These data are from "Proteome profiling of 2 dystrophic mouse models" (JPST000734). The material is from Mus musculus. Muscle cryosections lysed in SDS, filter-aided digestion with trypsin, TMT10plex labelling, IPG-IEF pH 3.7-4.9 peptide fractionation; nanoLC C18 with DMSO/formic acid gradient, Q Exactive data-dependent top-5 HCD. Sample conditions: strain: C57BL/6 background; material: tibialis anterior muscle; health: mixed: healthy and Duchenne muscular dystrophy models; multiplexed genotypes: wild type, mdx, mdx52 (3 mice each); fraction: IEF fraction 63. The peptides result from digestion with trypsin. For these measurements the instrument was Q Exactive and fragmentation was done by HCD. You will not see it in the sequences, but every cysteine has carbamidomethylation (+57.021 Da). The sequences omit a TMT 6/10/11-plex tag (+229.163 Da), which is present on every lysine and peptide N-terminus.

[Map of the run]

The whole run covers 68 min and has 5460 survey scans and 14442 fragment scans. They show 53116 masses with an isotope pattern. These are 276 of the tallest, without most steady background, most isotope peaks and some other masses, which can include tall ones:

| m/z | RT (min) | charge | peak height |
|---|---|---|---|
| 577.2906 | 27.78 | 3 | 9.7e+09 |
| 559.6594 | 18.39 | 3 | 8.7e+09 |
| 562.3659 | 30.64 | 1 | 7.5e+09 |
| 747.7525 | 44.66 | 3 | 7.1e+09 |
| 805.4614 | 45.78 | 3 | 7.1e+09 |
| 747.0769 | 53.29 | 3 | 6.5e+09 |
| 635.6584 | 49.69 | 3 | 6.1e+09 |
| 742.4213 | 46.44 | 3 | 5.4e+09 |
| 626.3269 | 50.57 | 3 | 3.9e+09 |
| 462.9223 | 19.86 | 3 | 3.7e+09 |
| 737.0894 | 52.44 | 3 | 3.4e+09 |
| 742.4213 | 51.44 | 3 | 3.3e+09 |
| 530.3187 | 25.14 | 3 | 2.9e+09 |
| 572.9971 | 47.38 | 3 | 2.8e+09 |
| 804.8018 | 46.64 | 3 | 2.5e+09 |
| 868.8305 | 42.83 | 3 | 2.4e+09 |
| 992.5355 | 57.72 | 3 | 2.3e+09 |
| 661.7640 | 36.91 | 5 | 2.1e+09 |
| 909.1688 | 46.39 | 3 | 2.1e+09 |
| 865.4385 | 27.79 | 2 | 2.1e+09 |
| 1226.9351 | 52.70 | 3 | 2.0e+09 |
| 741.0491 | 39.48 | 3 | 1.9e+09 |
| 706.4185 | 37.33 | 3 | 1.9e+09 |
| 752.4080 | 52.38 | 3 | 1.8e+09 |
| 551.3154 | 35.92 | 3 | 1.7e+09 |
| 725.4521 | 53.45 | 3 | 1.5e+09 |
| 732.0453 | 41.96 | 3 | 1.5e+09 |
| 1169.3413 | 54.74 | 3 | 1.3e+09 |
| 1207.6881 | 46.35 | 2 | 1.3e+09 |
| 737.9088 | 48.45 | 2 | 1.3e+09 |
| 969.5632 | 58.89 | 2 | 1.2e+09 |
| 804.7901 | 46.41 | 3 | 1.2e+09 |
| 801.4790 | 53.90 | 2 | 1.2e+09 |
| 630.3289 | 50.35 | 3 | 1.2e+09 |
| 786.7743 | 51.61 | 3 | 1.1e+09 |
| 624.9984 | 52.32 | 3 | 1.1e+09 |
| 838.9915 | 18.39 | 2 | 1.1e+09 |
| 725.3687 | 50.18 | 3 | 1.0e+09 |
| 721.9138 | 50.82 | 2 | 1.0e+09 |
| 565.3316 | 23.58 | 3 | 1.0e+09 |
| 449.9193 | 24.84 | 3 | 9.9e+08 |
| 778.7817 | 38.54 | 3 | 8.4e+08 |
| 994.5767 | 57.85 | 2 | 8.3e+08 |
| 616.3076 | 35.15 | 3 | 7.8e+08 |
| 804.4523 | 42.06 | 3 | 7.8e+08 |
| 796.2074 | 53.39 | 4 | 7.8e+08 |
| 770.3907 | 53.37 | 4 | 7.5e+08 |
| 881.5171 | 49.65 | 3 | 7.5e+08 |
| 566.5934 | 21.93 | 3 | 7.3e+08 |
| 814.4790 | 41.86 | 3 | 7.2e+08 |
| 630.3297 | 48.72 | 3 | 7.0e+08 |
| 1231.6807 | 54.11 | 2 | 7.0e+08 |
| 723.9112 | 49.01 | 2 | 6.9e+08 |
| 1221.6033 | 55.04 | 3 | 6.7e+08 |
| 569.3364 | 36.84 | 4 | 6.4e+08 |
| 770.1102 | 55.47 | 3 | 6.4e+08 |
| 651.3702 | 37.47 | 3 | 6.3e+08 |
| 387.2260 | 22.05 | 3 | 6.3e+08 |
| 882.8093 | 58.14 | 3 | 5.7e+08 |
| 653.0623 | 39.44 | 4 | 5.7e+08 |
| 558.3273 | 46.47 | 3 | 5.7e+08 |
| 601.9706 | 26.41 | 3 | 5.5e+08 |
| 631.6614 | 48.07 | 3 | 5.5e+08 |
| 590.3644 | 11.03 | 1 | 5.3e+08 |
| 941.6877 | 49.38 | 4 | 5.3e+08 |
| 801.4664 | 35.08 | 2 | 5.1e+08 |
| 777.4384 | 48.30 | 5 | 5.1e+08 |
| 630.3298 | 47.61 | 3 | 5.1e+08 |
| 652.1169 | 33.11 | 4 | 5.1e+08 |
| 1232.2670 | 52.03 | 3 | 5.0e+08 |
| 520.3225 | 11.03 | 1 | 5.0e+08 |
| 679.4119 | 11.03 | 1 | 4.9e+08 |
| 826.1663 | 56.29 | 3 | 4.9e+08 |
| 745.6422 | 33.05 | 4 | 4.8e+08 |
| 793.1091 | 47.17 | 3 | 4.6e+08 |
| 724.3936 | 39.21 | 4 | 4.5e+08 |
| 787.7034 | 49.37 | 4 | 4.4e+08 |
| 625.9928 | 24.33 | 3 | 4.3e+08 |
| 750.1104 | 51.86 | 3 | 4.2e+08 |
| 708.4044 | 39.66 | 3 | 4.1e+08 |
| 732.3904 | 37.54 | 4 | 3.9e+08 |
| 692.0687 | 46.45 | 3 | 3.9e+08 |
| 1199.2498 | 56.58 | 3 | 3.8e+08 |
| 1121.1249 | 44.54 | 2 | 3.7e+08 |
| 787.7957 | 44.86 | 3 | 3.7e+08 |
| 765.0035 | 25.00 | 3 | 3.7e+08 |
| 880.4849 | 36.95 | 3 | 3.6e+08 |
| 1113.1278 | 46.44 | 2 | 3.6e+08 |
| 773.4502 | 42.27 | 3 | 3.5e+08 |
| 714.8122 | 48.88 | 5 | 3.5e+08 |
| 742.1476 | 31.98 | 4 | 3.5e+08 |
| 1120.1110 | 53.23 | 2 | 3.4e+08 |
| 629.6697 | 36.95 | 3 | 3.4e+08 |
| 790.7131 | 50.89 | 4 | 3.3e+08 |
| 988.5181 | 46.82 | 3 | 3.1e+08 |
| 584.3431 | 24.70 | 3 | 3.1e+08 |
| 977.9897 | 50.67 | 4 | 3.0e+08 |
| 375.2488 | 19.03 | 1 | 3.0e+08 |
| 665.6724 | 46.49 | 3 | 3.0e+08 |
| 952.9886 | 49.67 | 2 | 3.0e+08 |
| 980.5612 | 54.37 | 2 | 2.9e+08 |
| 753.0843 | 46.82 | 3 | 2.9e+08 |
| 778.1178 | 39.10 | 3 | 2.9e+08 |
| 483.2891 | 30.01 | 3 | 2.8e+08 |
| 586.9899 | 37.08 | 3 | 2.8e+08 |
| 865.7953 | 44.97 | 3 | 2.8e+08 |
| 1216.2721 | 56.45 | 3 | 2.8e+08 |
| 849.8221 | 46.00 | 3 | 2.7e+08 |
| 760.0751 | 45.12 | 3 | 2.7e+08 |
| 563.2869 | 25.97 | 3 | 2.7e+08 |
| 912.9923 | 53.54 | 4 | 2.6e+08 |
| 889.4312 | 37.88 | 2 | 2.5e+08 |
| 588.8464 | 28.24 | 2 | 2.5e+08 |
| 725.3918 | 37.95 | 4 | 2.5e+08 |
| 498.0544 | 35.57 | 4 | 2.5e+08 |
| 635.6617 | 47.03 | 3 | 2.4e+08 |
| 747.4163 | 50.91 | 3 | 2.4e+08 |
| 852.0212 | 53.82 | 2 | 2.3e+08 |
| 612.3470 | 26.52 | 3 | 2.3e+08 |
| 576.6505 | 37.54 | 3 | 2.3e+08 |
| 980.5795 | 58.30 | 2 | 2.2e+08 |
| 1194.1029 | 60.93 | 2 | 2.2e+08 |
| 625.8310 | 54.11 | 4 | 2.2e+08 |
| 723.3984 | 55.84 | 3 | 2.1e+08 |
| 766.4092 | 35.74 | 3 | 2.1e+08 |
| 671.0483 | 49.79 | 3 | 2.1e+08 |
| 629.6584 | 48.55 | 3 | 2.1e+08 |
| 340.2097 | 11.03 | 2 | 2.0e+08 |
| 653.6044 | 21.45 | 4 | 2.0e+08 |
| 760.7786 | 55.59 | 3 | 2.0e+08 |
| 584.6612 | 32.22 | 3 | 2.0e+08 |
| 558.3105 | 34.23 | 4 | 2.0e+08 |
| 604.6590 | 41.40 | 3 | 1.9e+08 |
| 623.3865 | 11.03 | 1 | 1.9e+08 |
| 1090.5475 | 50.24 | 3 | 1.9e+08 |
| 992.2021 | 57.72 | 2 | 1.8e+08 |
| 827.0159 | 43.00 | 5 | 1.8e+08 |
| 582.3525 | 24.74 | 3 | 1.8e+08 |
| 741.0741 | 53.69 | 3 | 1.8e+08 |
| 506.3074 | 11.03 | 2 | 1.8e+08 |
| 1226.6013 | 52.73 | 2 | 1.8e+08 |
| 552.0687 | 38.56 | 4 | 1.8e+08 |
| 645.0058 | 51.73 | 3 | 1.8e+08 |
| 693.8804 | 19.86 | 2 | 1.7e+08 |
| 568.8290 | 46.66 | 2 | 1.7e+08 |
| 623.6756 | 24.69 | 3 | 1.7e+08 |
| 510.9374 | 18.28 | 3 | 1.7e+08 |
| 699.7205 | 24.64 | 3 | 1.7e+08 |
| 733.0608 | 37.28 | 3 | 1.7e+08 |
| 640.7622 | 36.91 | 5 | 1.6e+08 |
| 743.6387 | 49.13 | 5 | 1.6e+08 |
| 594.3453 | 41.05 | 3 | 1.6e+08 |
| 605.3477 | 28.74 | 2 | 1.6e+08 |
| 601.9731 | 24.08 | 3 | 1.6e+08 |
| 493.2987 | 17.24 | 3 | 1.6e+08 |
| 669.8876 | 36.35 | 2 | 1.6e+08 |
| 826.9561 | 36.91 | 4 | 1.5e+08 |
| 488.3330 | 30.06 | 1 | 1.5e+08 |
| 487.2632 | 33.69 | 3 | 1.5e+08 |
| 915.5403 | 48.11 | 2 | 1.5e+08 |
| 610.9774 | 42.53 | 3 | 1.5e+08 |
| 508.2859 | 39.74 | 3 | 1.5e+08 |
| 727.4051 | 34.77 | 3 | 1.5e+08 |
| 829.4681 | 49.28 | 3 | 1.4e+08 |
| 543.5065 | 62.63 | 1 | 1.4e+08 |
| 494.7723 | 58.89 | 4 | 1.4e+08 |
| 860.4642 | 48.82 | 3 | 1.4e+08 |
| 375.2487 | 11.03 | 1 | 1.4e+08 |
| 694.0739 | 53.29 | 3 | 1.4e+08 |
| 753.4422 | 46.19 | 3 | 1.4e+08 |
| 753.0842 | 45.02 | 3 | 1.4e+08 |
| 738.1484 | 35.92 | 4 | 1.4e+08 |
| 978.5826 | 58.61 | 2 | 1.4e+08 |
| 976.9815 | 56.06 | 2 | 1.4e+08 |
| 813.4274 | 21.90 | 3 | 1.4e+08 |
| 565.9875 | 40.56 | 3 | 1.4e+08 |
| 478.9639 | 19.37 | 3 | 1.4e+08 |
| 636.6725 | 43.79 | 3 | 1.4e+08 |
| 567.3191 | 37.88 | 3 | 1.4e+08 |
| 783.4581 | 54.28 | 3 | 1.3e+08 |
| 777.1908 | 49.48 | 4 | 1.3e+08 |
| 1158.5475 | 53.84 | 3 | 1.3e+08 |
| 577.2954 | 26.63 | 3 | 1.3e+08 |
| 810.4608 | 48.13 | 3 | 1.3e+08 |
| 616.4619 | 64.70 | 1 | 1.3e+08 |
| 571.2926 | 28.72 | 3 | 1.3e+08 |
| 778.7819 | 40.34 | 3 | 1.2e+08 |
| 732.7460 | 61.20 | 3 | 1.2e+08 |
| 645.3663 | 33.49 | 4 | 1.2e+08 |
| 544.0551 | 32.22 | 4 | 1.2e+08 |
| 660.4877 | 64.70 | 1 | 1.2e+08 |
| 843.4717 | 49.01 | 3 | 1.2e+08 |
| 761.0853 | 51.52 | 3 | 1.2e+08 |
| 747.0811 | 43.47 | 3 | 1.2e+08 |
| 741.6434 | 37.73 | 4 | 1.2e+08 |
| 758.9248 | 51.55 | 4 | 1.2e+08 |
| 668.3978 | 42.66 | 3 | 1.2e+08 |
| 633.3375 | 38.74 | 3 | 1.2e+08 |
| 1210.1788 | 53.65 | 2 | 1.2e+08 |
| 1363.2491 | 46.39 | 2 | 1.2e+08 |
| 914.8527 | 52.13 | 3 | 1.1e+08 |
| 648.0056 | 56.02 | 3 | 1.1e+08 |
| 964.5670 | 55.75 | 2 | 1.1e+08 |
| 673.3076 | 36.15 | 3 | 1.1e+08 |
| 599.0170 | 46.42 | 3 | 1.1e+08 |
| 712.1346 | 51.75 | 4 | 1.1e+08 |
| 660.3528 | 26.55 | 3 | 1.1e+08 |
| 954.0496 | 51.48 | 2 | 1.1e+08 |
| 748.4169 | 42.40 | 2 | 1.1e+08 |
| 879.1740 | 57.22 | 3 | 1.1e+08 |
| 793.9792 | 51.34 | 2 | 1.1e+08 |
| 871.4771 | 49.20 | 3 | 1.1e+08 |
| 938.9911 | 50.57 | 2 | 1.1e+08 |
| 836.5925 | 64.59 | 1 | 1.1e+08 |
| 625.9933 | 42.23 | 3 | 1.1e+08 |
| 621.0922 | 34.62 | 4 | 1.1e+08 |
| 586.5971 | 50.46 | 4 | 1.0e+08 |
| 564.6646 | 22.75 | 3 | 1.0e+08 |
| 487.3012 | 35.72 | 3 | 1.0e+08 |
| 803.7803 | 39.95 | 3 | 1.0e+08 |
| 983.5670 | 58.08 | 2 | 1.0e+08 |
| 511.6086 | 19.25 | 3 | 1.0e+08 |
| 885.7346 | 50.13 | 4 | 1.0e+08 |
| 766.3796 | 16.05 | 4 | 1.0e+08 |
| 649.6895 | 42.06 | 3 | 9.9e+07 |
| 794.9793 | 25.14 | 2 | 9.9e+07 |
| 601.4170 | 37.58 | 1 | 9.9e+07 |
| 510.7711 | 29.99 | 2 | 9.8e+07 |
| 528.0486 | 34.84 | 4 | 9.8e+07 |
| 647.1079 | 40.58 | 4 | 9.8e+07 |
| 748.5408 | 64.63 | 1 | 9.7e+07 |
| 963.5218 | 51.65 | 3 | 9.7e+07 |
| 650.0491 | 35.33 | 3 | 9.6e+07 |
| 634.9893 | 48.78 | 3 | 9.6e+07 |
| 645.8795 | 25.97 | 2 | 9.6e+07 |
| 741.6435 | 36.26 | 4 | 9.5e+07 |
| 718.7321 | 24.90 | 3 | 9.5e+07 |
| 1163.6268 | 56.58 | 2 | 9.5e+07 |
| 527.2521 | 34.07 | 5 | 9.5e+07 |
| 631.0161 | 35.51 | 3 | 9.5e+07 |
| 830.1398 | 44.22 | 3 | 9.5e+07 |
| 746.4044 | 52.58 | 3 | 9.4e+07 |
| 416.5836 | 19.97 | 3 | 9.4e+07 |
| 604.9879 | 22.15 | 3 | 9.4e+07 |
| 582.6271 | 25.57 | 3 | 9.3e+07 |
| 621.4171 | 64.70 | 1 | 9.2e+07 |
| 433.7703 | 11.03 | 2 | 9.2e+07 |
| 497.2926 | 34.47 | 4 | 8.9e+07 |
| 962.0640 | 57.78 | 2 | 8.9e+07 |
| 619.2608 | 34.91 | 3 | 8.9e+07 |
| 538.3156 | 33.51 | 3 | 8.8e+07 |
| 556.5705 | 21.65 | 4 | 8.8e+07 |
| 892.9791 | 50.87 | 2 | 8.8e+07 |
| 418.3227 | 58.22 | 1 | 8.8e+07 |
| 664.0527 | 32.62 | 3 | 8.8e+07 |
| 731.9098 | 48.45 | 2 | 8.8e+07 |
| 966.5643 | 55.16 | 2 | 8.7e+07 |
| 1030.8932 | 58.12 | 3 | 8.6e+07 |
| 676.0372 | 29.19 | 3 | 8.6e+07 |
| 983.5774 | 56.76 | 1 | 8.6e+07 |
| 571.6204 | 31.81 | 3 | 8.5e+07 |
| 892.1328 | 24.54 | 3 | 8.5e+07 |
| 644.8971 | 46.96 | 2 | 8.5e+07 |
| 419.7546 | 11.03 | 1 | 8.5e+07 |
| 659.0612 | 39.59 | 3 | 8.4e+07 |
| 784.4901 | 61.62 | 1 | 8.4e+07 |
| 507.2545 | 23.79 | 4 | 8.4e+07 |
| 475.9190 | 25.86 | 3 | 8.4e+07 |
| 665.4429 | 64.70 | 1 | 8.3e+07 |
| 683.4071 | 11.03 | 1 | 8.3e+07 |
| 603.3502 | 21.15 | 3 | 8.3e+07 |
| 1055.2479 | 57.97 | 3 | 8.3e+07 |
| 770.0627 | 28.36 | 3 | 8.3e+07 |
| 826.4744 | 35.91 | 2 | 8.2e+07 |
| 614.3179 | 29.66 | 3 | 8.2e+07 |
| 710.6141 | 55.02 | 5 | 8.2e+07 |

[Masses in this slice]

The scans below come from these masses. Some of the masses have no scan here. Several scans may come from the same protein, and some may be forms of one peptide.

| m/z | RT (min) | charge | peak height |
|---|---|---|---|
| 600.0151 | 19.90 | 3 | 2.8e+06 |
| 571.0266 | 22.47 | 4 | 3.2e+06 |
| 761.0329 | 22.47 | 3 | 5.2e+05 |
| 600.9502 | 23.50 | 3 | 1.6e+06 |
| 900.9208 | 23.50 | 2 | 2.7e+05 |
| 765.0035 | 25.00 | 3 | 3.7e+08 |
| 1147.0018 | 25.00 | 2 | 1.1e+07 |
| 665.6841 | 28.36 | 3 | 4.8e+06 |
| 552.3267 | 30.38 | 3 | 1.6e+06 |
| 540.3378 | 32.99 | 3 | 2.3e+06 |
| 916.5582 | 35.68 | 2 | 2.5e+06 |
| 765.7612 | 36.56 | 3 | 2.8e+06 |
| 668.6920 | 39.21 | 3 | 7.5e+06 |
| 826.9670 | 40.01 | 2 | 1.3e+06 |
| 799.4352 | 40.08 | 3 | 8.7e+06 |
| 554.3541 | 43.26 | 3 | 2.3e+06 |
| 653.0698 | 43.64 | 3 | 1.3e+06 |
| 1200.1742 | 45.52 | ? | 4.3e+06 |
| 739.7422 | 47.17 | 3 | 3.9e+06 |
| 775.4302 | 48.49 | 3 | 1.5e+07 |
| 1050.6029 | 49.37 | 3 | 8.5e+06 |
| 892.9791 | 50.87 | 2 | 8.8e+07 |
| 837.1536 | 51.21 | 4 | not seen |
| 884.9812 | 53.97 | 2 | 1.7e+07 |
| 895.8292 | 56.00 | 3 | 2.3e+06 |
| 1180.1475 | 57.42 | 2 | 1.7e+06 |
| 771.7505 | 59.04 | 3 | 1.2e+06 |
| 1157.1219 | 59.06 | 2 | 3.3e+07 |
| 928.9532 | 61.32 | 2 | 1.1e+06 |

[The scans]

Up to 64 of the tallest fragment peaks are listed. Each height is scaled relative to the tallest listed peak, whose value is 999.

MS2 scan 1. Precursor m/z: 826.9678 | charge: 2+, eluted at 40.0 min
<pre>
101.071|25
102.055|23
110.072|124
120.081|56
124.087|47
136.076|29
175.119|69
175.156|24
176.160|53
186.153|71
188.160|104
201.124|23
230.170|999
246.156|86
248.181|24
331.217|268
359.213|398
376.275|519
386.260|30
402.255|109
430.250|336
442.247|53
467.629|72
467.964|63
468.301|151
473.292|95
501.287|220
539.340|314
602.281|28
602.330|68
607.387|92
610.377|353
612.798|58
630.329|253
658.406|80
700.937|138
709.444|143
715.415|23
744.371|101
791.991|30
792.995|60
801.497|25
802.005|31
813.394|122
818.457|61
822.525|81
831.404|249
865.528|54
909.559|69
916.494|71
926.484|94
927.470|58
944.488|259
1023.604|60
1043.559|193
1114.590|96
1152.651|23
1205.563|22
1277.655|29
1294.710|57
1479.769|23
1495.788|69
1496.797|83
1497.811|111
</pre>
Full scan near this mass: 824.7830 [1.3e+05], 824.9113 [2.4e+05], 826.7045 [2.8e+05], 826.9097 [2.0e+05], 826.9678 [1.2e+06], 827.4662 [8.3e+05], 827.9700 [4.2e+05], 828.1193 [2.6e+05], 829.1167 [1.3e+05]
Proposed sequence: EAAENSLVAYK
Conf.: confident, 99%
What each peak is: 102.055 is imm. E | 136.076 is imm. Y | 201.124 is internal SL | 230.170 is cleaved tag | 331.217 is a1 | 359.213 is b1 | 376.275 is y1 | 402.255 is a2 | 430.250 is b2 | 473.292 is a3 | 501.287 is b3 | 539.340 is y2 | 602.330 is a4 | 610.377 is y3 | 630.329 is b4 | 709.444 is y4 | 744.371 is b5 | 813.394 is b6-H2O | 818.457 is precursor-NH3++ | 822.525 is y5 | 831.404 is b6 | 909.559 is y6 | 916.494 is a7 | 926.484 is b7-H2O | 927.470 is b7-NH3 | 944.488 is b7 | 1023.604 is y7 | 1043.559 is b8 | 1114.590 is b9 | 1152.651 is y8 | 1277.655 is b10 | 1294.710 is y10

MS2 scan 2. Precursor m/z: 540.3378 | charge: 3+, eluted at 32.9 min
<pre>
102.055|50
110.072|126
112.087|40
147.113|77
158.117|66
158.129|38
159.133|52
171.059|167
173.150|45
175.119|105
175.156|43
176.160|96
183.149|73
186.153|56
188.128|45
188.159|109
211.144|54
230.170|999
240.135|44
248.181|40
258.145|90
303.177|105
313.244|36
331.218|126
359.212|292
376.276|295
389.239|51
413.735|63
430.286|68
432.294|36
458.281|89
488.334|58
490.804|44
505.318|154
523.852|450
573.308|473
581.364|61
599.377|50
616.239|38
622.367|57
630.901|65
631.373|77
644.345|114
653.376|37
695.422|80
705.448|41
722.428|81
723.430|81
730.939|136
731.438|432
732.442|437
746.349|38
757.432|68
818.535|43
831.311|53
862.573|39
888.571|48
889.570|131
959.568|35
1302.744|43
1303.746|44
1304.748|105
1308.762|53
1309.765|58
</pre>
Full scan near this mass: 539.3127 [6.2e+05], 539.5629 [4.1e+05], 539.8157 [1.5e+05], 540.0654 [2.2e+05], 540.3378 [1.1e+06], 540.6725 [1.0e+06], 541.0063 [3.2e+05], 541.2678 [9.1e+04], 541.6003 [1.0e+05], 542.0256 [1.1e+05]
Proposed sequence: EVDALKEK
Conf.: confident, 99%
What each peak is: 102.055 is imm. E | 230.170 is cleaved tag | 331.218 is a1 | 359.212 is b1 | 376.276 is y1 | 430.286 is a2 | 458.281 is b2 | 488.334 is y4++ | 505.318 is y2 | 523.852 is y5++ | 573.308 is b3 | 581.364 is y6++ | 622.367 is b7++ | 630.901 is y7++ | 644.345 is b4 | 757.432 is b5 | 862.573 is y3

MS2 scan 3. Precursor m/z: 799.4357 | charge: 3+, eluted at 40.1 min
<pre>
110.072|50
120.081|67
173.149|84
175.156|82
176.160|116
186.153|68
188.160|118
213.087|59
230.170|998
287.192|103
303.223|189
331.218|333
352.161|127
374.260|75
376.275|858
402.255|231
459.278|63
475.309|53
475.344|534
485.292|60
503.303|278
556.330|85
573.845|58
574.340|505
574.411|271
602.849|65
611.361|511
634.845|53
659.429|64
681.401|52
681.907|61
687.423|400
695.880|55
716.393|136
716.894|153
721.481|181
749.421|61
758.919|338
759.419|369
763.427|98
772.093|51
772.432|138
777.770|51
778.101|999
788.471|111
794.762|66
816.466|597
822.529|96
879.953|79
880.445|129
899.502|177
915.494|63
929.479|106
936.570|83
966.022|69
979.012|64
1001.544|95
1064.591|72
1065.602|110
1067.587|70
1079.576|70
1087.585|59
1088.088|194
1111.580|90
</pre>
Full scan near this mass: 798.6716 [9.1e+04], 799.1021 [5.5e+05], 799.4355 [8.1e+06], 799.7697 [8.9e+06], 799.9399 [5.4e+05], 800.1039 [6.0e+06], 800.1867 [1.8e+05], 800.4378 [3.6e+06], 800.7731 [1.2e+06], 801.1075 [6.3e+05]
Proposed sequence: TATALEM(+15.99)PDRENTFVVK
Conf.: confident, 99%
What each peak is: 120.081 is imm. F | 213.087 is internal PD | 230.170 is cleaved tag | 303.223 is a1 | 331.218 is b1 | 374.260 is a2 | 376.275 is y1 | 402.255 is b2 | 475.309 is a3 | 475.344 is y2 | 485.292 is b3-H2O | 503.303 is b3 | 556.330 is b4-H2O | 574.340 is b4 | 574.411 is y3 | 602.849 is y8-NH3++ | 611.361 is y8++ | 659.429 is a5 | 687.423 is b5 | 721.481 is y4 | 778.101 is precursor-CH4SO+++ | 788.471 is a6 | 816.466 is b6 | 822.529 is y5 | 899.502 is b7-CH4SO | 936.570 is y6 | 1111.580 is b9-CH4SO

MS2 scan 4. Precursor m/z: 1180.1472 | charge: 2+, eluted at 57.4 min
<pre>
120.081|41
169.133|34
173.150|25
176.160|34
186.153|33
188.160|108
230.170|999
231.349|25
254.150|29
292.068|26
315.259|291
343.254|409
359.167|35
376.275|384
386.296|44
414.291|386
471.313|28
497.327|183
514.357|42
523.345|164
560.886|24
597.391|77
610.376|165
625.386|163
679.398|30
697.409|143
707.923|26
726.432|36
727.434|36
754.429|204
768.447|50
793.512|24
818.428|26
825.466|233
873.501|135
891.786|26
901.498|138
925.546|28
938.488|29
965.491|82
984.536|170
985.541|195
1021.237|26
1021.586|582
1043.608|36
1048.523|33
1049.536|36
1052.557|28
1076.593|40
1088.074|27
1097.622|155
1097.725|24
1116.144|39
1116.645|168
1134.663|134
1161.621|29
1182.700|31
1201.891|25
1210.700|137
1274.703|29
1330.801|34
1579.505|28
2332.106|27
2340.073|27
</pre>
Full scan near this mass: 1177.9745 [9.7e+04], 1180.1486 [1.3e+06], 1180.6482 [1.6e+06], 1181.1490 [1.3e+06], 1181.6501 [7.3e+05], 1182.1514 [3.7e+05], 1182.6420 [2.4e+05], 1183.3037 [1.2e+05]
Proposed sequence: LAM(+15.99)QEFM(+15.99)ILPVGASSFK
Conf.: confident, 99%
What each peak is: 120.081 is imm. F | 230.170 is cleaved tag | 254.150 is internal PVG | 315.259 is a1 | 343.254 is b1 | 376.275 is y1 | 386.296 is a2 | 414.291 is b2 | 497.327 is b3-CH4SO | 523.345 is y2 | 610.376 is y3 | 625.386 is b4-CH4SO | 679.398 is y4-H2O | 697.409 is y4 | 754.429 is b5-CH4SO | 768.447 is y5 | 818.428 is b5 | 825.466 is y6 | 901.498 is b6-CH4SO | 965.491 is b6 | 1021.586 is y8 | 1134.663 is y9 | 1161.621 is b8-CH4SO | 1274.703 is b9-CH4SO | 1330.801 is y11-CH4SO

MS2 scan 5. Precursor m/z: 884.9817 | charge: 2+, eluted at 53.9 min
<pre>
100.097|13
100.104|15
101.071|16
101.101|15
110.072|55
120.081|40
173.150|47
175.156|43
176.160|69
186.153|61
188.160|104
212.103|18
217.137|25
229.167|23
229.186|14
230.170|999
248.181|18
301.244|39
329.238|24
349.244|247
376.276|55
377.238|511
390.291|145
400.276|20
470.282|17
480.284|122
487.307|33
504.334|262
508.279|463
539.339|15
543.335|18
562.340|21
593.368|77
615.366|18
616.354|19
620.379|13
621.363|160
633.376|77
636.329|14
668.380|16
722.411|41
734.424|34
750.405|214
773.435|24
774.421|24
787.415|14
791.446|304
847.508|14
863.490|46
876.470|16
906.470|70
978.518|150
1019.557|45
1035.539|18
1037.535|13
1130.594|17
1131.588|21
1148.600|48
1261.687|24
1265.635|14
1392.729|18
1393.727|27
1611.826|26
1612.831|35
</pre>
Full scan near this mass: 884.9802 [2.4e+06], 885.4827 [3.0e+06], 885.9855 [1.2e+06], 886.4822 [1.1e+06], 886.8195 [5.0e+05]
Proposed sequence: unknown

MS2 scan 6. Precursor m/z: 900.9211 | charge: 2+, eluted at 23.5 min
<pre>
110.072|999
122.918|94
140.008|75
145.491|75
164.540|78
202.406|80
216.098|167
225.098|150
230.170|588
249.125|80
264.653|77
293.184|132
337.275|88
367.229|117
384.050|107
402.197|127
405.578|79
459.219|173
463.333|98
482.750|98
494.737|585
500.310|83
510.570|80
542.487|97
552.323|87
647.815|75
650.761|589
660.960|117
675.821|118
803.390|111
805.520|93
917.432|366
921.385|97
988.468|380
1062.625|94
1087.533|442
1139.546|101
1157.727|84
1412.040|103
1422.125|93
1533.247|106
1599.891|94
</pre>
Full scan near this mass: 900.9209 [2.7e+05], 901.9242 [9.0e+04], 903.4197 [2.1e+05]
Proposed sequence: HGSYENAVHSGALDD
Conf.: fairly confident, 90%
What each peak is: 110.072 is imm. H | 216.098 is internal SGA | 225.098 is internal HS | 230.170 is cleaved tag | 367.229 is b1 | 494.737 is b7++ | 675.821 is b11-H2O++ | 803.390 is b5 | 917.432 is b6 | 988.468 is b7 | 1087.533 is b8

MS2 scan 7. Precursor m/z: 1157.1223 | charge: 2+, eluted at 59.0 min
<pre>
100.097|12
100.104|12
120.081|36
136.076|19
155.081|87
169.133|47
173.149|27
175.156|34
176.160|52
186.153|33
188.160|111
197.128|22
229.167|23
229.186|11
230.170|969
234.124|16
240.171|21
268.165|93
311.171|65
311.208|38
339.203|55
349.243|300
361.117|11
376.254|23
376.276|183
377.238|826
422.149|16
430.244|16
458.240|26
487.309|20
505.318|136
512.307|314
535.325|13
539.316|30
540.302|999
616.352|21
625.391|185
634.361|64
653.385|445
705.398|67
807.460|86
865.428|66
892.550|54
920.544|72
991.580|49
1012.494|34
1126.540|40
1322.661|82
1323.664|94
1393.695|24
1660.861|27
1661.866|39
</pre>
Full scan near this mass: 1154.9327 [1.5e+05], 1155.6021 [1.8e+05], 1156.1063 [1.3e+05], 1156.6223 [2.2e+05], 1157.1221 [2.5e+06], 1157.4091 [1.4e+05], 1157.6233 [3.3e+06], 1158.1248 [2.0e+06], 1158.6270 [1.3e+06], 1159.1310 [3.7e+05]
Proposed sequence: FYLPGLAPVNFCAEEK
Conf.: confident, 99%
What each peak is: 120.081 is imm. F | 136.076 is imm. Y | 155.081 is internal PG | 169.133 is internal PV-CO | 197.128 is internal PV | 230.170 is cleaved tag | 268.165 is internal LPG | 311.171 is internal PVN | 339.203 is internal PGLA | 349.243 is a1 | 361.117 is internal CAE | 376.276 is y1 | 377.238 is b1 | 422.149 is internal NFC | 458.240 is internal PVNF | 487.309 is y2-H2O | 505.318 is y2 | 512.307 is a2 | 535.325 is internal PGLAPV | 540.302 is b2 | 616.352 is y3-H2O | 625.391 is a3 | 634.361 is y3 | 653.385 is b3 | 705.398 is y4 | 807.460 is b5 | 865.428 is y5 | 892.550 is a6 | 920.544 is b6 | 991.580 is b7 | 1012.494 is y6 | 1126.540 is y7 | 1322.661 is y9 | 1323.664 is y9 isotope | 1393.695 is y10 | 1660.861 is y13 | 1661.866 is b13-H2O

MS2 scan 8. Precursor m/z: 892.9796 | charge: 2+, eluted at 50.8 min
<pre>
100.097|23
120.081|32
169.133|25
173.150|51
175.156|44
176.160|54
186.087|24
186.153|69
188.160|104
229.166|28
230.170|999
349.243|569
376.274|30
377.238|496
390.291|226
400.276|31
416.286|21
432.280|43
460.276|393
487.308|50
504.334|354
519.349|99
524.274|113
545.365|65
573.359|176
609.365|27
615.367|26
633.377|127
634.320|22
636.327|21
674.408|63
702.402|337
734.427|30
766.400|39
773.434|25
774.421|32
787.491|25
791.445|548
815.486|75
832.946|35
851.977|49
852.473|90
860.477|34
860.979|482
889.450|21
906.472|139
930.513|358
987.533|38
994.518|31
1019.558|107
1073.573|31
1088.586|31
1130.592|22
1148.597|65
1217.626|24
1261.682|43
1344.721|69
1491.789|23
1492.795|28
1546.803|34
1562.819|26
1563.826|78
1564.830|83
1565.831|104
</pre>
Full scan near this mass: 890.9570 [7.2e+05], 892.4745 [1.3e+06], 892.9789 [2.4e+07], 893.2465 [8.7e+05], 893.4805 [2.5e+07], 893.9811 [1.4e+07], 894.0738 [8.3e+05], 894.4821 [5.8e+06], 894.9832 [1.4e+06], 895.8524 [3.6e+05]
Proposed sequence: unknown

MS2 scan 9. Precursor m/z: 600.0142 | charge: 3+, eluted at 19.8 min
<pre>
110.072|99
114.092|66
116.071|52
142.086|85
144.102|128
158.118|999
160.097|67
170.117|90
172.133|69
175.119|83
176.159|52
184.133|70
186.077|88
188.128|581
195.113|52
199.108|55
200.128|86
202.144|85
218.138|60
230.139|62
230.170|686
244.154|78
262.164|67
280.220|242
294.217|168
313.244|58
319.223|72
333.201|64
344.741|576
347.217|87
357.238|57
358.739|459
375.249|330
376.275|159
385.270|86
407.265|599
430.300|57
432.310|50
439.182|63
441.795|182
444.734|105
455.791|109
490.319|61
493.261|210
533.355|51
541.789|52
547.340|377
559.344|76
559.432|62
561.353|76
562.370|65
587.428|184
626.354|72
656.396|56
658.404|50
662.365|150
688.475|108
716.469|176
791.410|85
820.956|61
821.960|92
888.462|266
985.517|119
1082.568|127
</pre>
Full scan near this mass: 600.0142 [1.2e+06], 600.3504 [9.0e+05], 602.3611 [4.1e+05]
Proposed sequence: KEPPPEDGNK
Conf.: confident, 99%
What each peak is: 230.170 is cleaved tag | 294.217 is b1++ | 358.739 is b2++ | 376.275 is y1 | 407.265 is b3++ | 439.182 is internal PPED | 444.734 is y6++ | 455.791 is b4++ | 490.319 is y2 | 493.261 is y7++ | 541.789 is y8++ | 547.340 is y3 | 559.432 is a1 | 587.428 is b1 | 626.354 is b7++ | 662.365 is y4 | 688.475 is a2 | 716.469 is b2 | 791.410 is y5 | 888.462 is y6 | 985.517 is y7 | 1082.568 is y8

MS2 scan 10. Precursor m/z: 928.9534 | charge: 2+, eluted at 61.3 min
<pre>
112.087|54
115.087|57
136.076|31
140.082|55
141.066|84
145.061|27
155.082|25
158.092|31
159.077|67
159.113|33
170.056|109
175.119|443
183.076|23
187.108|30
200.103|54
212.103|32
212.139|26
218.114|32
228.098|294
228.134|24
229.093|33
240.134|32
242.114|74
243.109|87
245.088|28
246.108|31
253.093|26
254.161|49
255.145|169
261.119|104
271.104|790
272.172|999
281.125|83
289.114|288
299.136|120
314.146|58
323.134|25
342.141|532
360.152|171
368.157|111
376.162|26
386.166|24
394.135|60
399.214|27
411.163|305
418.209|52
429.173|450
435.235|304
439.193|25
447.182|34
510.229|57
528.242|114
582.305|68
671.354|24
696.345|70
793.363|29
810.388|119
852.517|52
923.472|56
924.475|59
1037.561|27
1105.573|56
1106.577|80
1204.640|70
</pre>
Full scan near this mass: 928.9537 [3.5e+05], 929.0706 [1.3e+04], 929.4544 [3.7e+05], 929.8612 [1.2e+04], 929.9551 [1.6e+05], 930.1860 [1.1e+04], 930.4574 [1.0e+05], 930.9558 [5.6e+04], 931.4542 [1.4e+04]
Proposed sequence: unassigned

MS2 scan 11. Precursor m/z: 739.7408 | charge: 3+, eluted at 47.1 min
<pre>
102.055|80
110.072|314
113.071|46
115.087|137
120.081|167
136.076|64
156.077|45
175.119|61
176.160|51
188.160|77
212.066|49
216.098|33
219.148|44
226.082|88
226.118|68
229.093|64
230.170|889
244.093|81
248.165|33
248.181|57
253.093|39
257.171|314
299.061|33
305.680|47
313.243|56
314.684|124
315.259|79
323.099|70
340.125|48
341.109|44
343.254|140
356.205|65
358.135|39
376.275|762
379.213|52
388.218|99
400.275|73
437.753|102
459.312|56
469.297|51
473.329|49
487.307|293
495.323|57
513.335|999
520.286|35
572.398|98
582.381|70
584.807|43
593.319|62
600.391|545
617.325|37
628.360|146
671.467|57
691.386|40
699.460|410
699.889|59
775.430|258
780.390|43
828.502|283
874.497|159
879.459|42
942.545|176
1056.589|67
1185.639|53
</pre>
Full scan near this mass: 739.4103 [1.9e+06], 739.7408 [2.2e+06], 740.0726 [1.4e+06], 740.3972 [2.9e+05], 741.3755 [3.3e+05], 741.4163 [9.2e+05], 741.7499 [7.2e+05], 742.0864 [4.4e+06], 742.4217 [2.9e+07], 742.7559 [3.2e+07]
Proposed sequence: LGSLVENNERVFDHK via the M+2 peak
Conf.: leaning, 75%
Alternatives: LGSLVENN(+0.98)ERVFDHK via the M+1 peak (doubtful, 15%)
The extra dalton could be deamidation or an isotope peak.
What each peak is (first sequence): 102.055 is imm. E | 110.072 is imm. H | 120.081 is imm. F | 216.098 is internal EN-CO | 226.082 is internal EN-H2O | 229.093 is internal NN | 230.170 is cleaved tag | 244.093 is internal EN | 253.093 is internal DH | 257.171 is y2++ | 305.680 is y3-H2O++ | 314.684 is y3++ | 315.259 is a1 | 340.125 is internal ENN-H2O | 343.254 is b1 | 358.135 is internal ENN | 376.275 is y1 | 379.213 is y4-H2O++ | 388.218 is y4++ | 400.275 is b2 | 437.753 is y5++ | 459.312 is a3 | 469.297 is b3-H2O | 487.307 is b3 | 495.323 is y2-H2O | 513.335 is y2 | 572.398 is a4 | 582.381 is b4-H2O | 600.391 is b4 | 628.360 is y3 | 671.467 is a5 | 699.460 is b5 | 775.430 is y4 | 828.502 is b6 | 874.497 is y5 | 942.545 is b7 | 1056.589 is b8 | 1185.639 is b9

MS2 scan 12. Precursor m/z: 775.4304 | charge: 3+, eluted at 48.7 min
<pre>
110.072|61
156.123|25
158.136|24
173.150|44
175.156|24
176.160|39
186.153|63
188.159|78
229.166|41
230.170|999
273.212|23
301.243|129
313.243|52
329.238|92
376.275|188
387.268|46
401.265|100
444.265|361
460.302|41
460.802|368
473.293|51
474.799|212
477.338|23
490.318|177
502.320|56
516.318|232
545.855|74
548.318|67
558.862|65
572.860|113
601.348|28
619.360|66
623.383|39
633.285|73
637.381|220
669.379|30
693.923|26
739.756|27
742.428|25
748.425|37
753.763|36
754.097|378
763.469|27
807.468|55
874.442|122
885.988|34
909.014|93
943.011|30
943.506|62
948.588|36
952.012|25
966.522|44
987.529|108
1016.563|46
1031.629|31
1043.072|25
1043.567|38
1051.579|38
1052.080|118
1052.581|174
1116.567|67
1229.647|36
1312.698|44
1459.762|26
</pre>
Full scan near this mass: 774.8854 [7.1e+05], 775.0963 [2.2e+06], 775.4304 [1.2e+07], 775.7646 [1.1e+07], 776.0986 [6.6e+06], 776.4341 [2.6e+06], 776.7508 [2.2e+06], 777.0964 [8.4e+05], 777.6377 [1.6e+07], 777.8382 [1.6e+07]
Proposed sequence: VDKFM(+15.99)IELD(-18.01)GTENK
Conf.: leaning, 70%
Alternatives: VDKFM(+15.99)IELDGT(-18.01)ENK (doubtful, 15%)
Positional isomers that this scan does not fully resolve.
What each peak is (first sequence): 230.170 is cleaved tag | 301.243 is a1 | 329.238 is b1 | 376.275 is y1 | 401.265 is b3++ | 444.265 is b2 | 473.293 is y2-NH3 | 474.799 is b4++ | 490.318 is y2 | 548.318 is b5++ | 601.348 is y3-H2O | 619.360 is y3 | 669.379 is b7++ | 754.097 is precursor-CH4SO+++ | 874.442 is y6 | 948.588 is b4 | 987.529 is y7 | 1031.629 is b5-CH4SO | 1116.567 is y8 | 1229.647 is y9 | 1312.698 is y10-CH4SO | 1459.762 is y11-CH4SO

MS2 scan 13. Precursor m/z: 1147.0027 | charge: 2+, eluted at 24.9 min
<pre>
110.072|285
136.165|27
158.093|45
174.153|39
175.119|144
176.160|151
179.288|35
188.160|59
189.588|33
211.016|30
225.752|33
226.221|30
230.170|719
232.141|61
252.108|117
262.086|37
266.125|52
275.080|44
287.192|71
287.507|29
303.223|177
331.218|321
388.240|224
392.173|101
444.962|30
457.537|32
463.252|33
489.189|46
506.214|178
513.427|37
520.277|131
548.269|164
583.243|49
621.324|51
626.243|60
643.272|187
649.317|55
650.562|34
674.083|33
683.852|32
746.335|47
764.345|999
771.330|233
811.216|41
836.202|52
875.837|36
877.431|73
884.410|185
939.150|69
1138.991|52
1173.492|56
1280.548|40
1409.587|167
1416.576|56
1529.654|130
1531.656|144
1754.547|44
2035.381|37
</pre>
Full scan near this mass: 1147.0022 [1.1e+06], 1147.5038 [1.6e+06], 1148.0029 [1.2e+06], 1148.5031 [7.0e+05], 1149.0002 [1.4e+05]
Proposed sequence: TGCTDINECEIGAHNCGR
Conf.: confident, 99%
What each peak is: 110.072 is imm. H | 158.093 is y1-NH3 | 175.119 is y1 | 230.170 is cleaved tag | 232.141 is y2 | 252.108 is internal HN | 262.086 is internal CT | 266.125 is internal GAH | 275.080 is internal NC | 303.223 is a1 | 331.218 is b1 | 388.240 is b2 | 392.173 is y3 | 489.189 is y4-NH3 | 506.214 is y4 | 520.277 is a3 | 548.269 is b3 | 621.324 is a4 | 626.243 is y5-NH3 | 643.272 is y5 | 649.317 is b4 | 746.335 is b5-H2O | 764.345 is b5 | 771.330 is y7 | 877.431 is b6 | 884.410 is y8 | 1173.492 is y10 | 1280.548 is b9 | 1409.587 is b10 | 1416.576 is y12 | 1529.654 is y13

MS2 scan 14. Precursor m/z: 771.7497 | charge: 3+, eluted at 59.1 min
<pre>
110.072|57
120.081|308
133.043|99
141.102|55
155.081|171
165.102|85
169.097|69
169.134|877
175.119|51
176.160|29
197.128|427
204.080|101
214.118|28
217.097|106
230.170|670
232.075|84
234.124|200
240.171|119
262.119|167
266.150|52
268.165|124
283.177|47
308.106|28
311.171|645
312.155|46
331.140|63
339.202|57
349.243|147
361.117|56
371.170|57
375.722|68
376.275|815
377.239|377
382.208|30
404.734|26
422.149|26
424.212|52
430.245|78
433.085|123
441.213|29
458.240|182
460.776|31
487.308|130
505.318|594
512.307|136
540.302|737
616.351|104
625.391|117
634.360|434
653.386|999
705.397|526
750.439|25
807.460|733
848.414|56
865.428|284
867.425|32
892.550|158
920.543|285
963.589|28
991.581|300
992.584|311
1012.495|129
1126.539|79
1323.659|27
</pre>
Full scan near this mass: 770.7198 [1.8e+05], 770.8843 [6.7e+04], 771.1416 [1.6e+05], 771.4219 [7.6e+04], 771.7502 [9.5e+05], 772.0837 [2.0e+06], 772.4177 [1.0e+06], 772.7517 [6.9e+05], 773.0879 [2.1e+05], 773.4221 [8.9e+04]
The same neutral mass as scan 7, in a different charge state and at about the same time. Recurring here: scan 7's b7, y1, y2, y3, y4, y5, y6 and y7.
Proposed sequence: FYLPGLAPVNFCAEEK
Conf.: confident, 99%
What each peak is: 120.081 is imm. F | 133.043 is imm. C(cam) | 141.102 is internal AP-CO | 155.081 is internal PG | 169.097 is internal AP | 169.134 is internal PV-CO | 197.128 is internal PV | 204.080 is internal CA-CO | 214.118 is internal VN | 230.170 is cleaved tag | 232.075 is internal CA | 234.124 is internal NF-CO | 262.119 is internal NF | 268.165 is internal LPG | 308.106 is internal FC | 311.171 is internal PVN | 339.202 is internal PGLA | 349.243 is a1 | 361.117 is internal CAE | 376.275 is y1 | 377.239 is b1 | 382.208 is internal APVN | 422.149 is internal NFC | 424.212 is y5-H2O++ | 458.240 is internal PVNF | 487.308 is y2-H2O | 505.318 is y2 | 512.307 is a2 | 540.302 is b2 | 616.351 is y3-H2O | 625.391 is a3 | 634.360 is y3 | 653.386 is b3 | 705.397 is y4 | 750.439 is b4 | 807.460 is b5 | 865.428 is y5 | 892.550 is a6 | 920.543 is b6 | 963.589 is a7 | 991.581 is b7 | 992.584 is b7 isotope | 1012.495 is y6 | 1126.539 is y7

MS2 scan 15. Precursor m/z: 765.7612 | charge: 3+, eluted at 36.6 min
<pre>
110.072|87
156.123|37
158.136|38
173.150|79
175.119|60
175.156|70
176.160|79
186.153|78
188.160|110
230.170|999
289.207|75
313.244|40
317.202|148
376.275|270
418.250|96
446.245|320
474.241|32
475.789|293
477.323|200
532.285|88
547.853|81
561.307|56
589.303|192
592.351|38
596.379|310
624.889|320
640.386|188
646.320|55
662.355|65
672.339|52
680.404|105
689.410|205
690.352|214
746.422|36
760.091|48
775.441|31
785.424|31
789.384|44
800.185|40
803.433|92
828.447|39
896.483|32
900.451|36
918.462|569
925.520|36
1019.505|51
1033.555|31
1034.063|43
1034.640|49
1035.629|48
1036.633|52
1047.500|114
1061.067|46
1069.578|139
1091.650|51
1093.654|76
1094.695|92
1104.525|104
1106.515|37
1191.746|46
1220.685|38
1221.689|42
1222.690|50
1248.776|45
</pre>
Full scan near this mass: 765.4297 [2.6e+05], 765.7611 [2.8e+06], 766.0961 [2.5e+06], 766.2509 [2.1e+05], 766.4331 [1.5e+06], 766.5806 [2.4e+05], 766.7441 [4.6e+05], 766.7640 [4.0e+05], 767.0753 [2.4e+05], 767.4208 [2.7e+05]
Proposed sequence: SEE(+14.02)TLDEGPPKYTK
Conf.: fairly confident, 90%
What each peak is: 230.170 is cleaved tag | 289.207 is a1 | 317.202 is b1 | 376.275 is y1 | 418.250 is a2 | 446.245 is b2 | 477.323 is y2 | 547.853 is y5++ | 561.307 is a3 | 589.303 is b3 | 596.379 is y6++ | 624.889 is y7++ | 640.386 is y3 | 662.355 is a4 | 672.339 is b4-H2O | 680.404 is y8-H2O++ | 689.410 is y8++ | 690.352 is b4 | 760.091 is precursor-NH3+++ | 775.441 is a5 | 785.424 is b5-H2O | 803.433 is b5 | 828.447 is b11++ | 900.451 is b6-H2O | 918.462 is b6 | 925.520 is y12++ | 1019.505 is a7 | 1047.500 is b7 | 1094.695 is y5 | 1104.525 is b8 | 1191.746 is y6 | 1248.776 is y7

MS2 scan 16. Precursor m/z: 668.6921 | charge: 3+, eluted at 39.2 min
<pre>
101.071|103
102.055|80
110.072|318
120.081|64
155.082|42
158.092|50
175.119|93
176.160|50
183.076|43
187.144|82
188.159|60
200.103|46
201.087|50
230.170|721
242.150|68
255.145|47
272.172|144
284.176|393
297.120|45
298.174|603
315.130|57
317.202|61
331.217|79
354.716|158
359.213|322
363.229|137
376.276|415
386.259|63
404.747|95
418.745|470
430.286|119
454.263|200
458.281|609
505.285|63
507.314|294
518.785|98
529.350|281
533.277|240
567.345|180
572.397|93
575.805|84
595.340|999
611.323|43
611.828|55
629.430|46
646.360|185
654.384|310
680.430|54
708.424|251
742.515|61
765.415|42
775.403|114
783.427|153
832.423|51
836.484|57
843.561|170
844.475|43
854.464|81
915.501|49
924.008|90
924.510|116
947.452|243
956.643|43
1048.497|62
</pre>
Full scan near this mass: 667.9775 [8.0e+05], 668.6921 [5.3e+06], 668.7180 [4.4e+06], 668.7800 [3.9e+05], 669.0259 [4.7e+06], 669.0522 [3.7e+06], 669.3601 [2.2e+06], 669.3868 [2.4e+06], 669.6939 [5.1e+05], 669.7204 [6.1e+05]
Proposed sequence: EVHIQAENAEFMK
Conf.: confident, 99%
What each peak is: 101.071 is imm. Q | 102.055 is imm. E | 110.072 is imm. H | 120.081 is imm. F | 183.076 is internal AE-H2O | 200.103 is internal QA | 201.087 is internal AE | 230.170 is cleaved tag | 242.150 is internal IQ | 297.120 is internal AEN-H2O | 298.174 is b3++ | 315.130 is internal AEN | 331.217 is a1 | 354.716 is b4++ | 359.213 is b1 | 376.276 is y1 | 418.745 is b5++ | 430.286 is a2 | 454.263 is b6++ | 458.281 is b2 | 507.314 is y2 | 518.785 is b7++ | 567.345 is a3 | 575.805 is b8++ | 595.340 is b3 | 611.323 is b9++ | 611.828 is b9++ isotope | 654.384 is y3 | 680.430 is a4 | 708.424 is b4 | 765.415 is y4-H2O | 783.427 is y4 | 836.484 is b5 | 854.464 is y5

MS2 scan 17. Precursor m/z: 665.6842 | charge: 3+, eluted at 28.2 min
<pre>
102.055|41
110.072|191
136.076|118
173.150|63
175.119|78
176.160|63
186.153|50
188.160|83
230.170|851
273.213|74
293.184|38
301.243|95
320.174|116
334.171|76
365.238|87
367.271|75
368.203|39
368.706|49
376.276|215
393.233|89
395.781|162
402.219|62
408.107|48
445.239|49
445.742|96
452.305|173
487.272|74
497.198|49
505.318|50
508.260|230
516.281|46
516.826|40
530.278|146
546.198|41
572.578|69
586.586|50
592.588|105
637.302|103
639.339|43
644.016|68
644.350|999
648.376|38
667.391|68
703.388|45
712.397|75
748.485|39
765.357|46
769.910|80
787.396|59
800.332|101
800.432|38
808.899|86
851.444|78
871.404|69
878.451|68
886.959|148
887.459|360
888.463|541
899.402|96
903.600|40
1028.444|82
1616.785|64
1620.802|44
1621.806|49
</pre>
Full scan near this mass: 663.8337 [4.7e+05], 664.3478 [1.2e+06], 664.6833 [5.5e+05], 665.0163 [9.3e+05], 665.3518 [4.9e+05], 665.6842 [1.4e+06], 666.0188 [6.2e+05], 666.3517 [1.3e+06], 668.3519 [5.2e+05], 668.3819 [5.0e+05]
Proposed sequence: YDEM(+31.99)VESM(+15.99)KK
Conf.: fairly confident, 90%
What each peak is: 102.055 is imm. E | 136.076 is imm. Y | 230.170 is cleaved tag | 365.238 is a1 | 367.271 is y2++ | 376.276 is y1 | 393.233 is b1 | 508.260 is b2 | 637.302 is b3 | 644.350 is precursor-CH4SO+++ | 800.332 is b4 | 871.404 is a5 | 899.402 is b5 | 903.600 is y4-CH4SO | 1028.444 is b6

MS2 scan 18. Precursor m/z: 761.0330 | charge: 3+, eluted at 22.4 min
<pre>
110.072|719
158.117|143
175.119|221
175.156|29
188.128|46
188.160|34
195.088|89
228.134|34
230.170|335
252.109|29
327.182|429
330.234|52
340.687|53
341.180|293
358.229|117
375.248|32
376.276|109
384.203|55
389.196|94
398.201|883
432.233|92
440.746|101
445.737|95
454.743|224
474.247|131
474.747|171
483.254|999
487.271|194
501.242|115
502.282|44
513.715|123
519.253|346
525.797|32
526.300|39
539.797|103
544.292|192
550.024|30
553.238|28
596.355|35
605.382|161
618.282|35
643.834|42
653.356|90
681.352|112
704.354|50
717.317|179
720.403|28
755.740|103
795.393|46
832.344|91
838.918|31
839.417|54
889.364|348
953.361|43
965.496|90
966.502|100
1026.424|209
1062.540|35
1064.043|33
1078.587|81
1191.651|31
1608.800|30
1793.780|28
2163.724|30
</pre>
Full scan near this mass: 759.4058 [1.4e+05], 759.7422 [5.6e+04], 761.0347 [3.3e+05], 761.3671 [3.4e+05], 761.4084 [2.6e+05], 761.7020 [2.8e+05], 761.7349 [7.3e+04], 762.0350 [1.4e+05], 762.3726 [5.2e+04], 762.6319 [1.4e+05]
Proposed sequence: QEGHNLGLLHGDM(+15.99)DQSER
Conf.: confident, 99%
What each peak is: 110.072 is imm. H | 175.119 is y1 | 195.088 is internal GH | 228.134 is internal NL | 230.170 is cleaved tag | 252.109 is internal HN | 330.234 is a1 | 341.180 is b4++ | 358.229 is b1 | 389.196 is b5-H2O++ | 398.201 is b5++ | 445.737 is b6-H2O++ | 454.743 is b6++ | 474.247 is b7-H2O++ | 483.254 is b7++ | 487.271 is b2 | 501.242 is y4-H2O | 519.253 is y4 | 539.797 is b8++ | 544.292 is b3 | 653.356 is a4 | 681.352 is b4 | 717.317 is y6-CH4SO | 795.393 is b5 | 832.344 is y7-CH4SO | 889.364 is y8-CH4SO | 953.361 is y8 | 965.496 is b7 | 966.502 is b7 isotope | 1026.424 is y9-CH4SO | 1078.587 is b8

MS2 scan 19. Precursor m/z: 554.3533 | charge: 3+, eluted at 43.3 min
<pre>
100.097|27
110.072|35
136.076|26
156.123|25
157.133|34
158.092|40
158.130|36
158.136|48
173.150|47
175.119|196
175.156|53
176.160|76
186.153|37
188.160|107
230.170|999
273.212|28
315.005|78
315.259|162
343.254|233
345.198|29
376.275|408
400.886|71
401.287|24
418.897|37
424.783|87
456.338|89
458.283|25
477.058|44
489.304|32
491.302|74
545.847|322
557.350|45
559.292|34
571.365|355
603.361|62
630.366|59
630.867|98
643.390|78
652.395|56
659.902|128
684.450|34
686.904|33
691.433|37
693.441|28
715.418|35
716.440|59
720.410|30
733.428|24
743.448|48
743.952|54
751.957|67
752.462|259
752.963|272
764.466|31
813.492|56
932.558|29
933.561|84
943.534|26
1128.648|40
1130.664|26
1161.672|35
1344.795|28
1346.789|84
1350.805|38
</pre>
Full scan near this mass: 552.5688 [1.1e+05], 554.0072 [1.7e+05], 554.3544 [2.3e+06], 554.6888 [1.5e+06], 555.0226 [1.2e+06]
Proposed sequence: ILDLEKDK
Conf.: confident, 99%
What each peak is: 230.170 is cleaved tag | 315.259 is a1 | 343.254 is b1 | 376.275 is y1 | 424.783 is y3++ | 456.338 is b2 | 489.304 is y4++ | 491.302 is y2 | 545.847 is y5++ | 571.365 is b3 | 603.361 is y6++ | 643.390 is b7++ | 659.902 is y7++ | 684.450 is b4 | 715.418 is internal DLEK | 813.492 is b5

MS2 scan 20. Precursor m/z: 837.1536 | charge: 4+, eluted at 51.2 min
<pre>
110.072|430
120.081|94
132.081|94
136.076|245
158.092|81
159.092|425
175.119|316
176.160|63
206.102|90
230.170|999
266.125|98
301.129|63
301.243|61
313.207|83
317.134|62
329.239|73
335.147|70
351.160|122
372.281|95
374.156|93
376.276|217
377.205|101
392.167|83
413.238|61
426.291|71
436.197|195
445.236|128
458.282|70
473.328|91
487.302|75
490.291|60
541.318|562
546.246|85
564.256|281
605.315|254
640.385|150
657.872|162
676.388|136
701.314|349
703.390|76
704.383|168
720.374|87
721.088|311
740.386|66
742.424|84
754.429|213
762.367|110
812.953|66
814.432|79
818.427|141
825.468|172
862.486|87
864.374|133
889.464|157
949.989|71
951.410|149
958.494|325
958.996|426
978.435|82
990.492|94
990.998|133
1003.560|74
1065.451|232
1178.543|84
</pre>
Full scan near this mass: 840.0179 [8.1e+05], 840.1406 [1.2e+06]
Proposed sequence: M(+15.99)IDVNALTDKECDWLNSYHQTCR via the M+2 peak
Conf.: confident, 99%
What each peak is: 110.072 is imm. H | 136.076 is imm. Y | 158.092 is y1-NH3 | 159.092 is imm. W | 175.119 is y1 | 230.170 is cleaved tag | 266.125 is internal HQ | 301.129 is internal YH | 335.147 is y2 | 351.160 is y5++ | 377.205 is b1 | 426.291 is b2-CH4SO | 436.197 is y3 | 490.291 is b2 | 541.318 is b3-CH4SO | 546.246 is y4-H2O | 564.256 is y4 | 605.315 is b3 | 640.385 is b4-CH4SO | 676.388 is a4 | 701.314 is y5 | 704.383 is b4 | 754.429 is b5-CH4SO | 762.367 is internal DKEC | 818.427 is b5 | 825.468 is b6-CH4SO | 864.374 is y6 | 889.464 is b6 | 951.410 is y7 | 990.492 is b13++ | 990.998 is b13++ isotope | 1065.451 is y8 | 1178.543 is y9

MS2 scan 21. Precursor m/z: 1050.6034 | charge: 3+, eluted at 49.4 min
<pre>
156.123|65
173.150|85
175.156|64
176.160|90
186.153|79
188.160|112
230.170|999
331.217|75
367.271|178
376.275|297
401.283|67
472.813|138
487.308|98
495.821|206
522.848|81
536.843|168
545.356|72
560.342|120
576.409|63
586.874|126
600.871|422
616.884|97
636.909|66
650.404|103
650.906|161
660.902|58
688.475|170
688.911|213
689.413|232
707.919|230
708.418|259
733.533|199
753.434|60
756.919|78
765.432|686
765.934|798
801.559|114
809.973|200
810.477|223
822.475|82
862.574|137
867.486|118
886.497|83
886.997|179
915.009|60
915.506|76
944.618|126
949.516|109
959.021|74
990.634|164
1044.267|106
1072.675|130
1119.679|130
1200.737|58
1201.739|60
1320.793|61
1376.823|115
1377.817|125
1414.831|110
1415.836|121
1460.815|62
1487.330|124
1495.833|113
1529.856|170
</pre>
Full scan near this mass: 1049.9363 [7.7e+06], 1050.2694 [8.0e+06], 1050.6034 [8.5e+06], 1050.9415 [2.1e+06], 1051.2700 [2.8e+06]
Proposed sequence: SKLEQQVDDLESSLEQEKK
Conf.: tentative, 40%
Alternatives: DKAQFLSQELEHAKM(+15.99)ELAK via the M+1 peak (doubtful, 5%)
Different peptides fit this precursor.
What each peak is (first sequence): 230.170 is cleaved tag | 367.271 is y2++ | 376.275 is y1 | 487.308 is y4-NH3++ | 495.821 is y4++ | 560.342 is y5++ | 616.884 is y6++ | 733.533 is y2 | 862.574 is y3 | 990.634 is y4 | 1119.679 is y5

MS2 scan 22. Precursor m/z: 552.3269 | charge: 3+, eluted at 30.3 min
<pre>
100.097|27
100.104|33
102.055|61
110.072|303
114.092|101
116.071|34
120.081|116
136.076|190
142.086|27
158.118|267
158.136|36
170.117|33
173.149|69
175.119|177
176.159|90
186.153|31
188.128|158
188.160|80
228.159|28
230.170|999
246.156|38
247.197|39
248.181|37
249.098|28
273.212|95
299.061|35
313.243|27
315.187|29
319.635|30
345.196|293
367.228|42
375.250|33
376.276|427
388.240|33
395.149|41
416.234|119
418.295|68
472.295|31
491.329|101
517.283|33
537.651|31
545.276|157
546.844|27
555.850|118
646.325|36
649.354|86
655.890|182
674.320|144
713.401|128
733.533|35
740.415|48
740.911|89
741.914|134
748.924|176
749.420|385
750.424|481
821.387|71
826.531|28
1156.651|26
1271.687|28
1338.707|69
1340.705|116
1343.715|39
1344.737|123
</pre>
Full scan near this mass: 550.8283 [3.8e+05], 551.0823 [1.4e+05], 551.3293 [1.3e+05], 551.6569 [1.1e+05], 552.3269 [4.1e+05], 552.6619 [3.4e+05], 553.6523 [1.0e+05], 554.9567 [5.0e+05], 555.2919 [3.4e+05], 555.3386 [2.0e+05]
Proposed sequence: N(+0.98)AEEFTKK
Conf.: confident, 99%
What each peak is: 102.055 is imm. E | 120.081 is imm. F | 230.170 is cleaved tag | 345.196 is b1 | 376.276 is y1 | 388.240 is a2 | 416.234 is b2 | 491.329 is y4++ | 517.283 is a3 | 545.276 is b3 | 546.844 is y5-H2O++ | 555.850 is y5++ | 646.325 is a4 | 655.890 is y7++ | 674.320 is b4 | 733.533 is y2 | 821.387 is b5

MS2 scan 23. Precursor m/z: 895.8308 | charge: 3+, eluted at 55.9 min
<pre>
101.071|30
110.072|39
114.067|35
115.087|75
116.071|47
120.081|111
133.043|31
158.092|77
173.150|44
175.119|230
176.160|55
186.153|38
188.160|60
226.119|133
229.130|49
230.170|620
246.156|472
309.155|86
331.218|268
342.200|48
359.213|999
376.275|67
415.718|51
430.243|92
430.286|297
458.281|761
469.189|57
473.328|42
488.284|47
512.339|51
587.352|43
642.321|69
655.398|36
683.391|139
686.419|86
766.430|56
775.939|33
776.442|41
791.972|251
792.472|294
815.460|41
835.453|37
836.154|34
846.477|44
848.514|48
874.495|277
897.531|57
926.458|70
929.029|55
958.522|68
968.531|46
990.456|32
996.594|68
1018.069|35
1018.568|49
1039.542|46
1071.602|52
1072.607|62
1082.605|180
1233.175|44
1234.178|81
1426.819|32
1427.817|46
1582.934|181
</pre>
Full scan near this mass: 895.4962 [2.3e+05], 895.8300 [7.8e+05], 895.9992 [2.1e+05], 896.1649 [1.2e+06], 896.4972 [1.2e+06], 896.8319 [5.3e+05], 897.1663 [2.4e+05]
Proposed sequence: EVPQM(+15.99)CIPGKIE(+14.02)EVVLEAR
Conf.: fairly confident, 85%
What each peak is: 101.071 is imm. Q | 133.043 is imm. C(cam) | 158.092 is y1-NH3 | 175.119 is y1 | 226.119 is internal PQ | 229.130 is y2-NH3 | 230.170 is cleaved tag | 246.156 is y2 | 331.218 is a1 | 342.200 is internal VLE | 359.213 is b1 | 430.286 is a2 | 458.281 is b2 | 488.284 is y4 | 512.339 is internal PGK | 587.352 is y5 | 655.398 is a4 | 683.391 is b4 | 686.419 is y6 | 766.430 is b5-CH4SO | 791.972 is y12++ | 792.472 is y12++ isotope | 815.460 is y7 | 848.514 is y13++ | 874.495 is precursor-CH4SO+++ | 926.458 is b6-CH4SO | 958.522 is y8 | 990.456 is b6 | 1039.542 is b7-CH4SO | 1071.602 is y9 | 1072.607 is y9 isotope | 1582.934 is y12

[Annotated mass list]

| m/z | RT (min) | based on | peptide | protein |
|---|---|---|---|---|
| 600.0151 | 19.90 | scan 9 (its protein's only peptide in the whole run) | KEPPPEDGNK | Scn4a (rests on one peptide) |
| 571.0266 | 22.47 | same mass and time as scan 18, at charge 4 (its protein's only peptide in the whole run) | QEGHNLGLLHGDM(+15.99)DQSER | Ddx42 (rests on one peptide) |
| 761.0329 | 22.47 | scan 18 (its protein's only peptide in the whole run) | QEGHNLGLLHGDM(+15.99)DQSER | Ddx42 (rests on one peptide) |
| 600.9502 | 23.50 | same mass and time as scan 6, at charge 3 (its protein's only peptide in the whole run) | HGSYENAVHSGALDD | Tcp1 (rests on one peptide) |
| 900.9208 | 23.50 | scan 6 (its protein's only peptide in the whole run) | HGSYENAVHSGALDD | Tcp1 (rests on one peptide) |
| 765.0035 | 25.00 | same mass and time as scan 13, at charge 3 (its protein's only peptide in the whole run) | TGCTDINECEIGAHNCGR | Fbn1 (rests on one peptide) |
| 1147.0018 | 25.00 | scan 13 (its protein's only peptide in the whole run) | TGCTDINECEIGAHNCGR | Fbn1 (rests on one peptide) |
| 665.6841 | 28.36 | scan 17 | YDEM(+31.99)VESM(+15.99)KK | Ywhae |
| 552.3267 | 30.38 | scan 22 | N(+0.98)AEEFTKK | Ube2l3 |
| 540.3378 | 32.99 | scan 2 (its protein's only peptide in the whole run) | EVDALKEK | Filip1l (rests on one peptide) |
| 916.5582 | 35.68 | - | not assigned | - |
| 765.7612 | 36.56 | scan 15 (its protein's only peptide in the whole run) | SEE(+14.02)TLDEGPPKYTK | Fkbp3 (rests on one peptide) |
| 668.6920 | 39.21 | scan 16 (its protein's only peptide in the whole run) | EVHIQAENAEFMK | Hmox1 (rests on one peptide) |
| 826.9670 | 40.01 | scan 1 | EAAENSLVAYK | Ywhae |
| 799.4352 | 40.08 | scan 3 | TATALEM(+15.99)PDRENTFVVK | Sh2b1 |
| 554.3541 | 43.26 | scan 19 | ILDLEKDK | Golgb1 |
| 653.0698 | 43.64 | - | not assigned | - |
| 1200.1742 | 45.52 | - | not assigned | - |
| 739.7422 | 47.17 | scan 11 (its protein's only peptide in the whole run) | LGSLVENNERVFDHK via the M+2 peak (uncertain) | Eif3c (rests on one peptide) |
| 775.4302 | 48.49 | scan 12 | VDKFM(+15.99)IELD(-18.01)GTENK (site uncertain) | Eno3 |
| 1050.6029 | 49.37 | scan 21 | SKLEQQVDDLESSLEQEKK (only a guess) | - |
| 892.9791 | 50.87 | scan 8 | not assigned | - |
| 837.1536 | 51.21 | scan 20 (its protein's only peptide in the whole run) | M(+15.99)IDVNALTDKECDWLNSYHQTCR via the M+2 peak | Xpnpep1 (rests on one peptide) |
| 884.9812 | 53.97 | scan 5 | not assigned | - |
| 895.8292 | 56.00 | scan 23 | EVPQM(+15.99)CIPGKIE(+14.02)EVVLEAR | Agl |
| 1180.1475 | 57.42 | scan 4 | LAM(+15.99)QEFM(+15.99)ILPVGASSFK | Eno3 |
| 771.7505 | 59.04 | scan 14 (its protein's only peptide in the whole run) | FYLPGLAPVNFCAEEK | Tm9sf2 (rests on one peptide) |
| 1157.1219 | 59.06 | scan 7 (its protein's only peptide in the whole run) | FYLPGLAPVNFCAEEK | Tm9sf2 (rests on one peptide) |
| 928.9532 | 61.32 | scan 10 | not assigned | - |

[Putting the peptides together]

- Scans 1 and 17: 2 peptides of 14-3-3 protein epsilon (Ywhae, P62259). These scans cover residues 20-29 and 143-153 of its 255 residues.
- Scans 4 and 12: 2 peptides of Beta-enolase (Eno3, P21550). These scans cover residues 90-103 and 163-179 of its 434 residues.